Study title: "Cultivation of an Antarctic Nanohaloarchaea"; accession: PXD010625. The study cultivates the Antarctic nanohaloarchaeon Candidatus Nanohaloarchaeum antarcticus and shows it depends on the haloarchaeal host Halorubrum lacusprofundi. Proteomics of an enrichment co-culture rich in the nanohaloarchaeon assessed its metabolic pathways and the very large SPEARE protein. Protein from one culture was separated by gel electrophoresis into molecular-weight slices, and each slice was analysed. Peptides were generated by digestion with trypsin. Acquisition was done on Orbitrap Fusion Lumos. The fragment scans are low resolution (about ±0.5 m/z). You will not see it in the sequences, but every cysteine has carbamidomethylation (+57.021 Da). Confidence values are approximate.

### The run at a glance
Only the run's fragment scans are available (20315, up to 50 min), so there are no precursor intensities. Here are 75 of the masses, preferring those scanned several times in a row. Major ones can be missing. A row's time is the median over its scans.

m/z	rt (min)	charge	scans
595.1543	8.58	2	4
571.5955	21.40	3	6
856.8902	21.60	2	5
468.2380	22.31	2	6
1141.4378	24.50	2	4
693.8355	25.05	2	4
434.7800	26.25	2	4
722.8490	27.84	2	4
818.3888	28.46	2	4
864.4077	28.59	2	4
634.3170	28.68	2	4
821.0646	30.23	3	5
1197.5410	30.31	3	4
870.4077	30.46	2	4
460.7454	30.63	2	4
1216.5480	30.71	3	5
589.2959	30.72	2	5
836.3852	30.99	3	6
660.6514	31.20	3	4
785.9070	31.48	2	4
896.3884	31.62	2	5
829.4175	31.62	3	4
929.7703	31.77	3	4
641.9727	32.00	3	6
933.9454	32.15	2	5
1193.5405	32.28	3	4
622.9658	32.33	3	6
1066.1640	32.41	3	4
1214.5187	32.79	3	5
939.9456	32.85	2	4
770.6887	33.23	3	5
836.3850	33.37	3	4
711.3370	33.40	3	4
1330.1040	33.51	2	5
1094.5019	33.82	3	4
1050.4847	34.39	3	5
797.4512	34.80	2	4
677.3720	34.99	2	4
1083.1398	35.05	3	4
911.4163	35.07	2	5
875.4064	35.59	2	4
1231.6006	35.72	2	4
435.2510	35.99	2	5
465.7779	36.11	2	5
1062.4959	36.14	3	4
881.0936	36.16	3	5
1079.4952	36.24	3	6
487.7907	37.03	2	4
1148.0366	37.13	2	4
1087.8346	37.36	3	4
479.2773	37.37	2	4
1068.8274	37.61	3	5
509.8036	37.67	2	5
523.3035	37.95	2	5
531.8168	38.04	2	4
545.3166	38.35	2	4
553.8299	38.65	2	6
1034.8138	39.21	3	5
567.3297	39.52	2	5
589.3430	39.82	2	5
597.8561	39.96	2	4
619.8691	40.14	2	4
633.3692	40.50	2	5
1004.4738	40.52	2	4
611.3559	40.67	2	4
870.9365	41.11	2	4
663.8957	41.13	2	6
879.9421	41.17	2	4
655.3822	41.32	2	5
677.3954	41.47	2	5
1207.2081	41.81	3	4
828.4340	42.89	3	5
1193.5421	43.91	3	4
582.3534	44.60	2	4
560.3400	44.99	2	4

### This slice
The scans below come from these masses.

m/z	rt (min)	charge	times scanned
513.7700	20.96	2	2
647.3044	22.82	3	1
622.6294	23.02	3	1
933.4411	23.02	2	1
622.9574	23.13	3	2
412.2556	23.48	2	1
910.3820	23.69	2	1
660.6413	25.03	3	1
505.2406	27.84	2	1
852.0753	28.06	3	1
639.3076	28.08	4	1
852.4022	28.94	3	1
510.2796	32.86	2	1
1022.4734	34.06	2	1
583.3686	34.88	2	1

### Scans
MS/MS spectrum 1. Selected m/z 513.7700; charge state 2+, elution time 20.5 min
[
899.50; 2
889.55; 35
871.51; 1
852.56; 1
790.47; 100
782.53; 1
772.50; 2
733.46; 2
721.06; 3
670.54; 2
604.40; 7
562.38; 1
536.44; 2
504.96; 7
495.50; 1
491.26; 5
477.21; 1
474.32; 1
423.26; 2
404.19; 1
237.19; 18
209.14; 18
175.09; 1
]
Matched peaks:
790.47,y7
889.55,y8
237.19,b2
209.14,a2
504.96,p-H2O 2+
604.40,y5
491.26,y4
733.46,y6
772.50,y7-H2O
423.26,b4
536.44,b5
852.56,b8
871.51,y8-H2O
Match: HVGEISTQR
Chance of being right: 99%

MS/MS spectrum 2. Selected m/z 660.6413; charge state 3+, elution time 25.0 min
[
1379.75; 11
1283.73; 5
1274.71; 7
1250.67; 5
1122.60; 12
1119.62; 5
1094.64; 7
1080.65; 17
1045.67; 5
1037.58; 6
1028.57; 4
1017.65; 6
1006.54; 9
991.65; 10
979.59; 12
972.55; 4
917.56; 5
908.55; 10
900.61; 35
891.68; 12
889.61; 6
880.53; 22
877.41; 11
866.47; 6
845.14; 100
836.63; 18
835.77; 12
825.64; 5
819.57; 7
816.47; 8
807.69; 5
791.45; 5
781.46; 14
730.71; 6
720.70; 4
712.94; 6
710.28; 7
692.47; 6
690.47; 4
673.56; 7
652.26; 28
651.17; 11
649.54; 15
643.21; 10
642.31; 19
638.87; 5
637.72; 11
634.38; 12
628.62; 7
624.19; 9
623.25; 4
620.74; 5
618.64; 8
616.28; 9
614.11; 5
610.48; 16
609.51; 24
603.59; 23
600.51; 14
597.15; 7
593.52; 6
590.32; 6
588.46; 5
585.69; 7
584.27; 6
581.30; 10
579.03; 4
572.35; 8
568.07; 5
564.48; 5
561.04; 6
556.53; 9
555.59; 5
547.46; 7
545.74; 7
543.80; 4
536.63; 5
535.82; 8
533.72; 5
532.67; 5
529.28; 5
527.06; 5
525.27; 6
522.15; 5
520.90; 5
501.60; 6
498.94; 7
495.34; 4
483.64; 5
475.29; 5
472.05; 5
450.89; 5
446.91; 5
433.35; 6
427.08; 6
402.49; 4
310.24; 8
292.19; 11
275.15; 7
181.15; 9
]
Matched peaks:
845.14,y17 2+
652.26,y6
609.51,y11 2+
880.53,y8
1080.65,y10
600.51,b12 2+ or y11-H2O 2+
781.46,y7
634.38,y6-H2O
835.77,b17 2+ or y17-H2O 2+
979.59,y9
292.19,b2
637.72,y12 2+
908.55,b18-H2O 2+
816.47,y16 2+
310.24,y2
1274.71,y12
275.15,b2-NH3
673.56,y13 2+
450.89,b9 2+
917.56,b18 2+
Match: YQGGDNAGHTVVEGGVEYK
Chance of being right: 99%

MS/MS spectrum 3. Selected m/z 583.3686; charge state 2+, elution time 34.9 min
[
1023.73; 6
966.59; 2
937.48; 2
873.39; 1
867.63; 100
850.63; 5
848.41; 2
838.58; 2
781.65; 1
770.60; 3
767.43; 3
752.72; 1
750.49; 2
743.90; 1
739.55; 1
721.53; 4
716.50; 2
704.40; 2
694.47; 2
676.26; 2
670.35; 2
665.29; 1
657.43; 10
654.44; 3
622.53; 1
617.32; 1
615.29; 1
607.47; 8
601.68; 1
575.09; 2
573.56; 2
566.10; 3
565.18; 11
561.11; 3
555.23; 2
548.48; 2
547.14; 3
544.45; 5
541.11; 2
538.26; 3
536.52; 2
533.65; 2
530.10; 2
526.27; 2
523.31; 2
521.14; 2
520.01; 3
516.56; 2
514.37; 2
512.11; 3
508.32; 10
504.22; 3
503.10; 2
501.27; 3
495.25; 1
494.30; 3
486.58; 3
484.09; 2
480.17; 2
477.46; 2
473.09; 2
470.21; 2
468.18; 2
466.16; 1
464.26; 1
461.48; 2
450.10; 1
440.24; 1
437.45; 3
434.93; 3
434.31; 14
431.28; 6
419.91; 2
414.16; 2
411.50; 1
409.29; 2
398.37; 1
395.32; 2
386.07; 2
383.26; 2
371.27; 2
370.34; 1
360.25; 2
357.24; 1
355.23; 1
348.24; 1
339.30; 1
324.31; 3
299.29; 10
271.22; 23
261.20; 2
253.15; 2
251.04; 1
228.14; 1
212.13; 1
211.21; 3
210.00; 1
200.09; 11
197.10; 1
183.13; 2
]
Matched peaks:
867.63,y8
271.22,a4
434.31,y8 2+
200.09,b3
299.29,b4
657.43,y6
431.28,y4
1023.73,y10
850.63,y8-NH3
544.45,y5
770.60,y7
Match: AAGVPLIIAVNK
Chance of being right: 99%

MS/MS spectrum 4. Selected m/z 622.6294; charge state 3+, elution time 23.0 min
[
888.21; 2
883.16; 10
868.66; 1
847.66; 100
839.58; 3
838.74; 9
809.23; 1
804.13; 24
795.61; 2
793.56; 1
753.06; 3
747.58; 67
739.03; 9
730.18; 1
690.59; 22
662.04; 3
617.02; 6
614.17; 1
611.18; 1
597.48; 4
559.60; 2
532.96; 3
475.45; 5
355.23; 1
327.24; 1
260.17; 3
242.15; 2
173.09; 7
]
Matched peaks:
847.66,y14 2+
747.58,y12 2+
804.13,y13 2+
690.59,y11 2+
883.16,y15 2+
838.74,y14-H2O 2+ or y14-NH3 2+
173.09,b2
617.02,p-H2O 3+
475.45,y7 2+
597.48,y9 2+
662.04,y10 2+
532.96,y8 2+
260.17,b3
242.15,b3-H2O
Match: TASINGEEDRAQQQYR
Chance of being right: 99%

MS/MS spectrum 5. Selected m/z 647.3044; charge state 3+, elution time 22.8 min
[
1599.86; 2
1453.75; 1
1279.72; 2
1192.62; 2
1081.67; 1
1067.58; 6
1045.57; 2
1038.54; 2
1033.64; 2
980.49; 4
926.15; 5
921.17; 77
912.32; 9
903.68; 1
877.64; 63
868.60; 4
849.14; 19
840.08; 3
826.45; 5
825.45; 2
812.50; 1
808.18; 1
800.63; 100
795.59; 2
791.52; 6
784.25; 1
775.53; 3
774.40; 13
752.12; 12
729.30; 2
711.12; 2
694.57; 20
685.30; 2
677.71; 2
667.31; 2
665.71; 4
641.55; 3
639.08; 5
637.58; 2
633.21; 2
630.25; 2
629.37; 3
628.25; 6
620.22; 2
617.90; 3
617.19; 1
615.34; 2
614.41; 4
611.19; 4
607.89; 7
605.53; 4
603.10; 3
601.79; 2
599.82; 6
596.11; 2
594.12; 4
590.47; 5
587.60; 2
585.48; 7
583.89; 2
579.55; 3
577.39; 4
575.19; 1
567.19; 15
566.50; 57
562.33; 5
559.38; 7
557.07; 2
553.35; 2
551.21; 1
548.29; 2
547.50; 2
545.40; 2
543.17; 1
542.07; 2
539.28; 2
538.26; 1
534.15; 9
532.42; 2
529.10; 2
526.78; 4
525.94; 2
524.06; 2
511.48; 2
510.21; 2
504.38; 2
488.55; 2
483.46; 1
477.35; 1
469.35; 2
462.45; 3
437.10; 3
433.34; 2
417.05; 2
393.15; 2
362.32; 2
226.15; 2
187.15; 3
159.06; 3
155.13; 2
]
Matched peaks:
800.63,y16 2+
921.17,y19 2+
877.64,y18 2+
566.50,y17 3+
694.57,y14 2+
849.14,y17 2+
774.40,y8
752.12,y15 2+
534.15,y16 3+
912.32,y19-H2O 2+ or y19-NH3 2+
562.33,y6
159.06,a2
187.15,b2
775.53,y8 13C
637.58,y12 2+
1599.86,y16
433.34,y5
226.15,b3-H2O
583.89,b12 2+
Match: VSGPPDGGVERDPDEASGAK
Chance of being right: 99%

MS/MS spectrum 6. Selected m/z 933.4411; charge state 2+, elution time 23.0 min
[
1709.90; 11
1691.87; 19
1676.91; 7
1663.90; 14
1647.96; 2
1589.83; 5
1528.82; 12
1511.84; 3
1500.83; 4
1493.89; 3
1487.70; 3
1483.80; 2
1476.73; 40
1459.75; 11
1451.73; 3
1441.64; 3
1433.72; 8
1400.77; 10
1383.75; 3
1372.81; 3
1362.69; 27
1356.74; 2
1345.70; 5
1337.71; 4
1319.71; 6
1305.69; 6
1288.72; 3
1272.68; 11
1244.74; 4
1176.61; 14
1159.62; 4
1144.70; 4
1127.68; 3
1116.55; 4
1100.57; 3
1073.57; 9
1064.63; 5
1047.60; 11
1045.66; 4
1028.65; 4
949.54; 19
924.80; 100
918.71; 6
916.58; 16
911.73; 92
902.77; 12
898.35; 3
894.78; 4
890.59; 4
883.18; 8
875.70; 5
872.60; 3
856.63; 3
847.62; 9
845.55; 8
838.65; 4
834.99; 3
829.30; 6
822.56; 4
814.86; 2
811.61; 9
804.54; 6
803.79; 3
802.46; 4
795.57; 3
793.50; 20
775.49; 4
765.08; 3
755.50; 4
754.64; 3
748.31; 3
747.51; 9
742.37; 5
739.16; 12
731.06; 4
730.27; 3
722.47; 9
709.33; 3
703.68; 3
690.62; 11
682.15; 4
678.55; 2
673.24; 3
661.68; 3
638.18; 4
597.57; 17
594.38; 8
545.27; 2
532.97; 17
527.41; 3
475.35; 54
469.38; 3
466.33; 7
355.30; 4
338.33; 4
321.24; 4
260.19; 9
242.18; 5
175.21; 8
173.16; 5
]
Same neutral mass as scan 4, at another charge and at about the same time. Shared peaks include that scan's b2, b3, y8 2+, y9 2+, y11 2+, y12 2+, y14 2+ and y15 2+.
Matched peaks:
924.80,p-H2O 2+
1476.73,y12-NH3
1362.69,y11-NH3
793.50,y6
949.54,y7
1691.87,b15
532.97,y8 2+
597.57,y9 2+
1663.90,a15
1176.61,y9-NH3
1528.82,b14
1047.60,y8-NH3
690.62,y11 2+
1272.68,b12
1400.77,b13
847.62,y14 2+
1073.57,b10
260.19,b3
747.51,y12 2+
722.47,y5
175.21,y1
883.18,y15 2+
594.38,y4
1676.91,y14-NH3
466.33,y3
1305.69,y10-NH3
242.18,b3-H2O
1064.63,y8
1589.83,y13-NH3
173.16,b2
1144.70,b11
338.33,y2
775.49,y6-H2O
1500.83,a14
355.30,b4-H2O
321.24,y2-NH3
802.46,b8
1511.84,b14-NH3
1127.68,b11-NH3
1493.89,y12
469.38,b5-H2O
527.41,b6-NH3
1383.75,b13-NH3
Match: TASINGEEDRAQQQYR
Chance of being right: 99%

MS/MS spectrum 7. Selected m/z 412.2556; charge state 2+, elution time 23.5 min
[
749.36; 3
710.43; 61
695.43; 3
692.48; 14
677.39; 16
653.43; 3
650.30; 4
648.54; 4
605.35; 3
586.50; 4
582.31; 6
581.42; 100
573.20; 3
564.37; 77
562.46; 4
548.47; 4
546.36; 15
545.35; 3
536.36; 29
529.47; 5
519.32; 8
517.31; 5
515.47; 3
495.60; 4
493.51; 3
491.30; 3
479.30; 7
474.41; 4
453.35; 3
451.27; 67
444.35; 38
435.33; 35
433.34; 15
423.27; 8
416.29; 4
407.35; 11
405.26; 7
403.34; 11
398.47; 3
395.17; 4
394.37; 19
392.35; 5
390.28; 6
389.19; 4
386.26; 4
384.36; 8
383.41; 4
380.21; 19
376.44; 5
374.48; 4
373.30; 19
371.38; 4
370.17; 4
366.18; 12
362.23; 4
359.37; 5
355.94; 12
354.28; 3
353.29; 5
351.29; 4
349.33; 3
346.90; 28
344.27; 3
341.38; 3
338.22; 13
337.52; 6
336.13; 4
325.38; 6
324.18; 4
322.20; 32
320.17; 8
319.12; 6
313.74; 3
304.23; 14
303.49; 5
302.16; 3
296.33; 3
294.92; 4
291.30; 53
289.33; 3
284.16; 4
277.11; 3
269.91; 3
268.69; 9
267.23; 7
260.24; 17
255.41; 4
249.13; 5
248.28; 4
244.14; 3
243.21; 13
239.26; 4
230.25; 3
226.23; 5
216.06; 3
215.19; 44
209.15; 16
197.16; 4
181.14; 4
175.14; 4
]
Matched peaks:
581.42,y5
564.37,b5
451.27,b4
710.43,y6
291.30,y5 2+
215.19,a2
444.35,y4
536.36,a5
346.90,y6-H2O 2+
373.30,y3
380.21,b3
260.24,y2
677.39,b6
546.36,b5-H2O
433.34,b4-H2O
692.48,y6-H2O
243.21,b2
355.94,y6 2+
403.34,p-H2O 2+
582.31,y5 13C
362.23,b3-H2O
374.48,y3 13C
Match: LEHALIK
Chance of being right: 99%

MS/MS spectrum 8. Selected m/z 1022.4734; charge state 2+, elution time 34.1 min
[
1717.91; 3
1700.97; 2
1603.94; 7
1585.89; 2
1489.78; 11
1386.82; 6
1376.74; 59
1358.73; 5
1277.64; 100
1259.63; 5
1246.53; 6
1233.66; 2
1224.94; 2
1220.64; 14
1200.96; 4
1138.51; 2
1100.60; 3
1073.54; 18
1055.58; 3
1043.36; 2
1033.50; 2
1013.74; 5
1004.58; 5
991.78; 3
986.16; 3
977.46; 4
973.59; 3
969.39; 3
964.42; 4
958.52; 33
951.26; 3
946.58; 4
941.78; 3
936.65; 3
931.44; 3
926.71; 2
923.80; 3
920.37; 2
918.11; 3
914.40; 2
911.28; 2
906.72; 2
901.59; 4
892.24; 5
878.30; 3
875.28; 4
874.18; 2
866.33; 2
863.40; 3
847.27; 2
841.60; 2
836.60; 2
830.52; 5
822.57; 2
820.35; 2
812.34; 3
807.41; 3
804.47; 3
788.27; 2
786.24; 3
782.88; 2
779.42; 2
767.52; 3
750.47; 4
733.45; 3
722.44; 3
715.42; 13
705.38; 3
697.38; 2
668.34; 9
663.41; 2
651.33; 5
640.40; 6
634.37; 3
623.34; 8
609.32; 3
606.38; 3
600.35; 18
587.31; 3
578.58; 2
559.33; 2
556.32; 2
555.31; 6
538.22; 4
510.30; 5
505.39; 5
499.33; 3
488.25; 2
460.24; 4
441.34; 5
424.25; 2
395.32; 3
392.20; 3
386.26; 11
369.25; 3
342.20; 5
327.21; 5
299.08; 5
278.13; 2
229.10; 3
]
Matched peaks:
1277.64,y12
1376.74,y13
958.52,y9
1073.54,y10
600.35,y5
1220.64,y11
715.42,y6
386.26,y3
1489.78,y14
668.34,b5
1603.94,y15
555.31,b4
640.40,a5
441.34,b3
651.33,b5-NH3
1259.63,y12-H2O
327.21,b2
830.52,y7
1358.73,y13-H2O
538.22,b4-NH3
901.59,y8
750.47,b6-NH3
1717.91,y16
369.25,y3-NH3
499.33,y4
1055.58,y10-H2O
767.52,b6
807.41,b7-NH3
556.32,b4 13C
697.38,y6-H2O
1585.89,y15-H2O
424.25,b3-NH3
Match: YYNNLVGFDGADDTLPNR
Chance of being right: 99%

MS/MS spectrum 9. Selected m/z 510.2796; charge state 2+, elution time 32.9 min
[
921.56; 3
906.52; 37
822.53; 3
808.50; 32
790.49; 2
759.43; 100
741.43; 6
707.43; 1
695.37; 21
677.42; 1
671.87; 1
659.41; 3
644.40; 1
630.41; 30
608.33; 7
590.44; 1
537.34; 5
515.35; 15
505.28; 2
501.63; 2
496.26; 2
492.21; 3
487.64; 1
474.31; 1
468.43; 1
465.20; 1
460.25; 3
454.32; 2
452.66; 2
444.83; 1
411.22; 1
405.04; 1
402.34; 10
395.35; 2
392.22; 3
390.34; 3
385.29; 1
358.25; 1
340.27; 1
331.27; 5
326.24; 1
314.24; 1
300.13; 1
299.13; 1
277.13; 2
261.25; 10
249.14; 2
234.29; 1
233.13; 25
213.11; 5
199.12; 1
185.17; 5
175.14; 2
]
Matched peaks:
759.43,y7
906.52,y8
630.41,y6
233.13,a2
515.35,y5
261.25,b2
402.34,y4
741.43,y7-H2O
331.27,y3
390.34,b3
175.14,y1
505.28,b4
Match: LFEDLAGVR
Chance of being right: 99%

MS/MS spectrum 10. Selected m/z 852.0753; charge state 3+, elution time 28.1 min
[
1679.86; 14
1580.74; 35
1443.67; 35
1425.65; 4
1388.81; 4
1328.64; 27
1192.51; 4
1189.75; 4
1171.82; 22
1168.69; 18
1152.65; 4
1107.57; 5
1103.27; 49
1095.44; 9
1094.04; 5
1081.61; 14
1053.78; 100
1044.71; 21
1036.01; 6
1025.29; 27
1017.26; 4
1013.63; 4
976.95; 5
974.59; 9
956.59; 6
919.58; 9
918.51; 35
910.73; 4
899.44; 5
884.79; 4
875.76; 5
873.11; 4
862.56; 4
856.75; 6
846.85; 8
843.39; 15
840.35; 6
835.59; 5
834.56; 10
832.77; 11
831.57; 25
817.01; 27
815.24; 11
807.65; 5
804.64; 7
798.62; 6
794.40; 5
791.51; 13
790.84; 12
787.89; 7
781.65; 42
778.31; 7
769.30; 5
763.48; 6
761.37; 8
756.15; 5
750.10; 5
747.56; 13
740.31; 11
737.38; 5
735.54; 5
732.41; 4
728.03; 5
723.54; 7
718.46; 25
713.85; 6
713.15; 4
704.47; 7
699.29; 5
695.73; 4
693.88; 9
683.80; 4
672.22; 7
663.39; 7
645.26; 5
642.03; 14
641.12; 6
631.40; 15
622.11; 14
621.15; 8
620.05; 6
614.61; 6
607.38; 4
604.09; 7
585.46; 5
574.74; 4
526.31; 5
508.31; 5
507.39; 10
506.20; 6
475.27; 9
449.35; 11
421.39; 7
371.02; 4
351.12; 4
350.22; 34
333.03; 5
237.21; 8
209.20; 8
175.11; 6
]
Matched peaks:
1053.78,y21 2+
1103.27,y22 2+
781.65,y23 3+
1443.67,y14
918.51,y10
1580.74,y15
350.22,b3
1328.64,y13
1025.29,y20 2+
831.57,y9
718.46,y8
1171.82,y23 2+
1044.71,y21-H2O 2+
1168.69,y12
631.40,y7
1081.61,y11
642.03,b18 3+
1679.86,y16
790.84,y15 2+
449.35,b4
974.59,b10
693.88,b13 2+
475.27,y5
421.39,a4
840.35,y16 2+
956.59,b10-H2O
175.11,y1
737.38,b14 2+
862.56,b16 2+
1425.65,y14-H2O
351.12,b3 13C
Match: LVHVGPNGTVHDCSYSLSGVGGADR
Chance of being right: 99%

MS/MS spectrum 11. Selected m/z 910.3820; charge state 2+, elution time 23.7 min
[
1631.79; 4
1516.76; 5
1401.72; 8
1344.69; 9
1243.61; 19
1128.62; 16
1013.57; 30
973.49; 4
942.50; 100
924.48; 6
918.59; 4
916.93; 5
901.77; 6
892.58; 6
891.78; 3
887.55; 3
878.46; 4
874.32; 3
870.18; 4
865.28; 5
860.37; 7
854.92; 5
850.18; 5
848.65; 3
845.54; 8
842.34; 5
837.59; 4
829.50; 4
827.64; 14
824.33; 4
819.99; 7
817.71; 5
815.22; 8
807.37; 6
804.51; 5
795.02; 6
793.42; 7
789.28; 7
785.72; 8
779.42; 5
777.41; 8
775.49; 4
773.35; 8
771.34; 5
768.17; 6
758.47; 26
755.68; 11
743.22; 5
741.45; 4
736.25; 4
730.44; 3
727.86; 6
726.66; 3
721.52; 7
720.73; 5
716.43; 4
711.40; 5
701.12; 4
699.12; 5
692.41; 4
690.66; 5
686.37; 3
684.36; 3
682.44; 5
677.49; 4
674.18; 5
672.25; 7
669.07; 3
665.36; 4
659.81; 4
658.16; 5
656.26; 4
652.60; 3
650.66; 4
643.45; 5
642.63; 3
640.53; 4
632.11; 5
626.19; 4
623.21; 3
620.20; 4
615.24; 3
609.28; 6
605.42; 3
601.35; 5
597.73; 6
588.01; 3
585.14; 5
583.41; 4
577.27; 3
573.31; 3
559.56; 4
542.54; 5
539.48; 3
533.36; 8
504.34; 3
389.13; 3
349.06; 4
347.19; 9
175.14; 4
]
Matched peaks:
942.50,y9
1013.57,y10
758.47,y7
1243.61,y12
1128.62,y11
347.19,y3
1344.69,y13
1401.72,y14
845.54,y8
533.36,y5
789.28,b8-H2O
860.37,b9-H2O
924.48,y9-H2O
807.37,b8
1516.76,y15
779.42,a8
643.45,y6-H2O
741.45,y7-NH3
175.14,y1
878.46,b9
1631.79,y16
577.27,b6
Match: STDDGTDDAPSPQSVGDR
Chance of being right: 99%

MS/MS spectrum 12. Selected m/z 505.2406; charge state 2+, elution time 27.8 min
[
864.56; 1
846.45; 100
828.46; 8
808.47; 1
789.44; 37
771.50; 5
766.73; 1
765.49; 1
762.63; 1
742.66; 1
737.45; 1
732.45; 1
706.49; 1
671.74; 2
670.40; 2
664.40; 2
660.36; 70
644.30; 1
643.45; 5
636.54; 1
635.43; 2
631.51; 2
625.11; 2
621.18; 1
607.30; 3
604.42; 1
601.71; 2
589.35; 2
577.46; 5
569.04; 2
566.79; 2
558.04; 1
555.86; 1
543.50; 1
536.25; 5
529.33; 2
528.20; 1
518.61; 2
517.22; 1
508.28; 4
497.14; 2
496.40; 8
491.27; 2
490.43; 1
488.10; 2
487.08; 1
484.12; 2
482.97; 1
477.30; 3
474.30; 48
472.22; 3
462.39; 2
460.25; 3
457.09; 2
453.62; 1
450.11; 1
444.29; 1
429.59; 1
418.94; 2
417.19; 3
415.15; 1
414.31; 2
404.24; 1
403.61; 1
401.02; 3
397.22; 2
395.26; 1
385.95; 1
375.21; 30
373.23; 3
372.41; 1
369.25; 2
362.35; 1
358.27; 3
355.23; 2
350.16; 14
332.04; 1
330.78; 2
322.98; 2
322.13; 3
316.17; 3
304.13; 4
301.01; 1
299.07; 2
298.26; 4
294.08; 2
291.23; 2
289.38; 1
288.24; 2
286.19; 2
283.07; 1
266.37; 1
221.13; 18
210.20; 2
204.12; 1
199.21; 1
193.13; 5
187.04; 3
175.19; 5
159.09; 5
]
Matched peaks:
846.45,y7
660.36,y5
474.30,y4
789.44,y6
375.21,y3
221.13,b2
350.16,b3
496.40,p-H2O 2+
828.46,y7-H2O
159.09,imm. W
771.50,y6-H2O
175.19,y1
643.45,y5-NH3
536.25,b4
193.13,a2
508.28,a4
304.13,y2
322.13,a3
358.27,y3-NH3
607.30,a5
635.43,b5
644.30,y5-NH3 13C
636.54,b5 13C
Match: YGEWVAER
Chance of being right: 99%

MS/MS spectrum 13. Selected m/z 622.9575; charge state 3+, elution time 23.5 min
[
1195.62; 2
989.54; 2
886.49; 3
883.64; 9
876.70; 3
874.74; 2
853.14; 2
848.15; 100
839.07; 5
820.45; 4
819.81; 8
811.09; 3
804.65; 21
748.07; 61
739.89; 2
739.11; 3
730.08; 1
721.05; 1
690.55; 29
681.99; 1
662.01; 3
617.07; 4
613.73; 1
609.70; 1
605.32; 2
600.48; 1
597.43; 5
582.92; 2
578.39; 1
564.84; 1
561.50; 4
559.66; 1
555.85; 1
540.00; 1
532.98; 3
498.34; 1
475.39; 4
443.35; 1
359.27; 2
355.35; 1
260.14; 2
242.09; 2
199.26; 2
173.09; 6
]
Against scan 6, this peptide measures about 0.98 Da heavier. Recurring here: scan 6's b2, b3, y8 2+, y9 2+, y11 2+ and y15 2+.
Matched peaks:
848.15,y14 2+
748.07,y12 2+
690.55,y11 2+
804.65,y13 2+
883.64,y15 2+
173.09,b2
839.07,y14-H2O 2+
597.43,y9 2+
475.39,y7 2+
617.07,p-H2O 3+
532.98,y8 2+
662.01,y10 2+
242.09,b3-H2O
260.14,b3
Match: TASIN[Deamidated]GEEDRAQQQYR
Chance of being right: 85%

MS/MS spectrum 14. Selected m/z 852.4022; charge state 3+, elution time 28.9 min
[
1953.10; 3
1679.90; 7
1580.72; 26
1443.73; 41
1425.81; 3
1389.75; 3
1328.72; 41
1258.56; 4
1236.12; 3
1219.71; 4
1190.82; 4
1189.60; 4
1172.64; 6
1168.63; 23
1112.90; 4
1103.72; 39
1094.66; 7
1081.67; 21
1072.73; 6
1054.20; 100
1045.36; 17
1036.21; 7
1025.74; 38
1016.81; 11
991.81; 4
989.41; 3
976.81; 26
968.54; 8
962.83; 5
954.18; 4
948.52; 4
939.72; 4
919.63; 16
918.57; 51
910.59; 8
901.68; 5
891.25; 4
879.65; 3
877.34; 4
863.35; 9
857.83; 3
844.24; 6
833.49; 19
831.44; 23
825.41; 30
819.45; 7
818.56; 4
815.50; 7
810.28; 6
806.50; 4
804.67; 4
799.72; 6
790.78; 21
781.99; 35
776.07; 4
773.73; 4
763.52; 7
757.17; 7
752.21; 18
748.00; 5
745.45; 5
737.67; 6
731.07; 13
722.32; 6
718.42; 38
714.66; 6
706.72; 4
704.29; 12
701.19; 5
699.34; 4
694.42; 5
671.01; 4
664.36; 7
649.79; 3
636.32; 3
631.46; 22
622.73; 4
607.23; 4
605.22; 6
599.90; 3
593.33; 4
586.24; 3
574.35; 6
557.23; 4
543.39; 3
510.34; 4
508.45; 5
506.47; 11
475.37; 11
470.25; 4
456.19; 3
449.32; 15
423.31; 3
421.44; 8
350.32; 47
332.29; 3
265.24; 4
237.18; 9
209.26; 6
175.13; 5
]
Relative to scan 10, this peptide measures about 0.98 Da heavier. The peaks in common include scan 10's y13, y14, y15, y15 2+, y16, y20 2+, y21 2+ and y22 2+.
Matched peaks:
1054.20,y21 2+
918.57,y10
350.32,b3
1443.73,y14
1328.72,y13
1103.72,y22 2+
718.42,y8
1025.74,y20 2+
781.99,y23 3+ or y15-H2O 2+
1580.72,y15
976.81,y19 2+
831.44,y9
1168.63,y12
631.46,y7
1081.67,y11
790.78,y15 2+
1045.36,y21-H2O 2+ or y21-NH3 2+
449.32,b4
506.47,b5
475.37,y5
1016.81,y20-H2O 2+
863.35,b16 2+
910.59,b17-H2O 2+ or y18-H2O 2+
819.45,b15 2+
1679.90,y16
722.32,y14 2+
574.35,y6
175.13,y1
332.29,b3-H2O
Match: LVHVGPN[Deamidated]GTVHDCSYSLSGVGGADR
Chance of being right: 80%

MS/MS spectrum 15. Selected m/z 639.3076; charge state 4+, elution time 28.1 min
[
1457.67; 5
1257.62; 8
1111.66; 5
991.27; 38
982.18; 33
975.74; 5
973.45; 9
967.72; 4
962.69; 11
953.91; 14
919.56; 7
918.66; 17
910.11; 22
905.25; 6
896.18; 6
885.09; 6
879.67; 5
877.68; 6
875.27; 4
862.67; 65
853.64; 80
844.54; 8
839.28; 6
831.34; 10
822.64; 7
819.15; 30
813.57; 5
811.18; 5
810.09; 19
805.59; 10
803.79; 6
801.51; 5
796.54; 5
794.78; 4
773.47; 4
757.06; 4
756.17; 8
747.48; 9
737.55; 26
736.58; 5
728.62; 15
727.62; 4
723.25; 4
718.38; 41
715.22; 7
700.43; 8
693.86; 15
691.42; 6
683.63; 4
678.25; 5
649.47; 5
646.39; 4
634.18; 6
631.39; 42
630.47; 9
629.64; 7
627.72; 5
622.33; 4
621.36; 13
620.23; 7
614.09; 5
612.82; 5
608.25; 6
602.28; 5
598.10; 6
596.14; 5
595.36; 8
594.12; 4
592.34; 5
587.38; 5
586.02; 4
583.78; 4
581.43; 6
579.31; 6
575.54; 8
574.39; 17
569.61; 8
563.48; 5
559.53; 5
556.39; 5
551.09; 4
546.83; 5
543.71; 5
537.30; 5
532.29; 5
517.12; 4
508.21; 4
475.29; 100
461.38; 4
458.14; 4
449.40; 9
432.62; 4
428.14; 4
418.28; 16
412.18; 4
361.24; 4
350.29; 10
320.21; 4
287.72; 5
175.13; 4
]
The same neutral mass as scan 10, at another charge and at about the same time. Recurring here: that scan's b13 2+, b14 2+, b16 2+, y1, y5, y7, y8 and y10.
Matched peaks:
475.29,y5
853.64,b16-H2O 2+
862.67,b16 2+
631.39,y7
718.38,y8
991.27,b19 2+
982.18,b19-H2O 2+
819.15,b15 2+
737.55,b14 2+
910.11,b17-H2O 2+
810.09,b15-H2O 2+
574.39,y6
918.66,y10
418.28,y4
728.62,b14-H2O 2+
693.86,b13 2+
953.91,b18-H2O 2+ or b18-NH3 2+
962.69,b18 2+
831.34,y16-H2O 2+ or y9
350.29,b3
449.40,b4
575.54,y6 13C
287.72,y6 2+
1111.66,b11
813.57,y9-H2O
175.13,y1
361.24,y3
Match: LVHVGPNGTVHDCSYSLSGVGGADR
Chance of being right: 99%

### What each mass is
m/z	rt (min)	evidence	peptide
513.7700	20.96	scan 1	HVGEISTQR
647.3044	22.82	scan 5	VSGPPDGGVERDPDEASGAK
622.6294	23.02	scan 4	TASINGEEDRAQQQYR
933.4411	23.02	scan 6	TASINGEEDRAQQQYR
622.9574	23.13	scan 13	TASIN[Deamidated]GEEDRAQQQYR
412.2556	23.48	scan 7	LEHALIK
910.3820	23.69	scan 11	STDDGTDDAPSPQSVGDR
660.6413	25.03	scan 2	YQGGDNAGHTVVEGGVEYK
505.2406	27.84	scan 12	YGEWVAER
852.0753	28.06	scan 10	LVHVGPNGTVHDCSYSLSGVGGADR
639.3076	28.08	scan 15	LVHVGPNGTVHDCSYSLSGVGGADR
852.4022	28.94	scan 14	LVHVGPN[Deamidated]GTVHDCSYSLSGVGGADR (uncertain)
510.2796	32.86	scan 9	LFEDLAGVR
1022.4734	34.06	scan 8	YYNNLVGFDGADDTLPNR
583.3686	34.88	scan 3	AAGVPLIIAVNK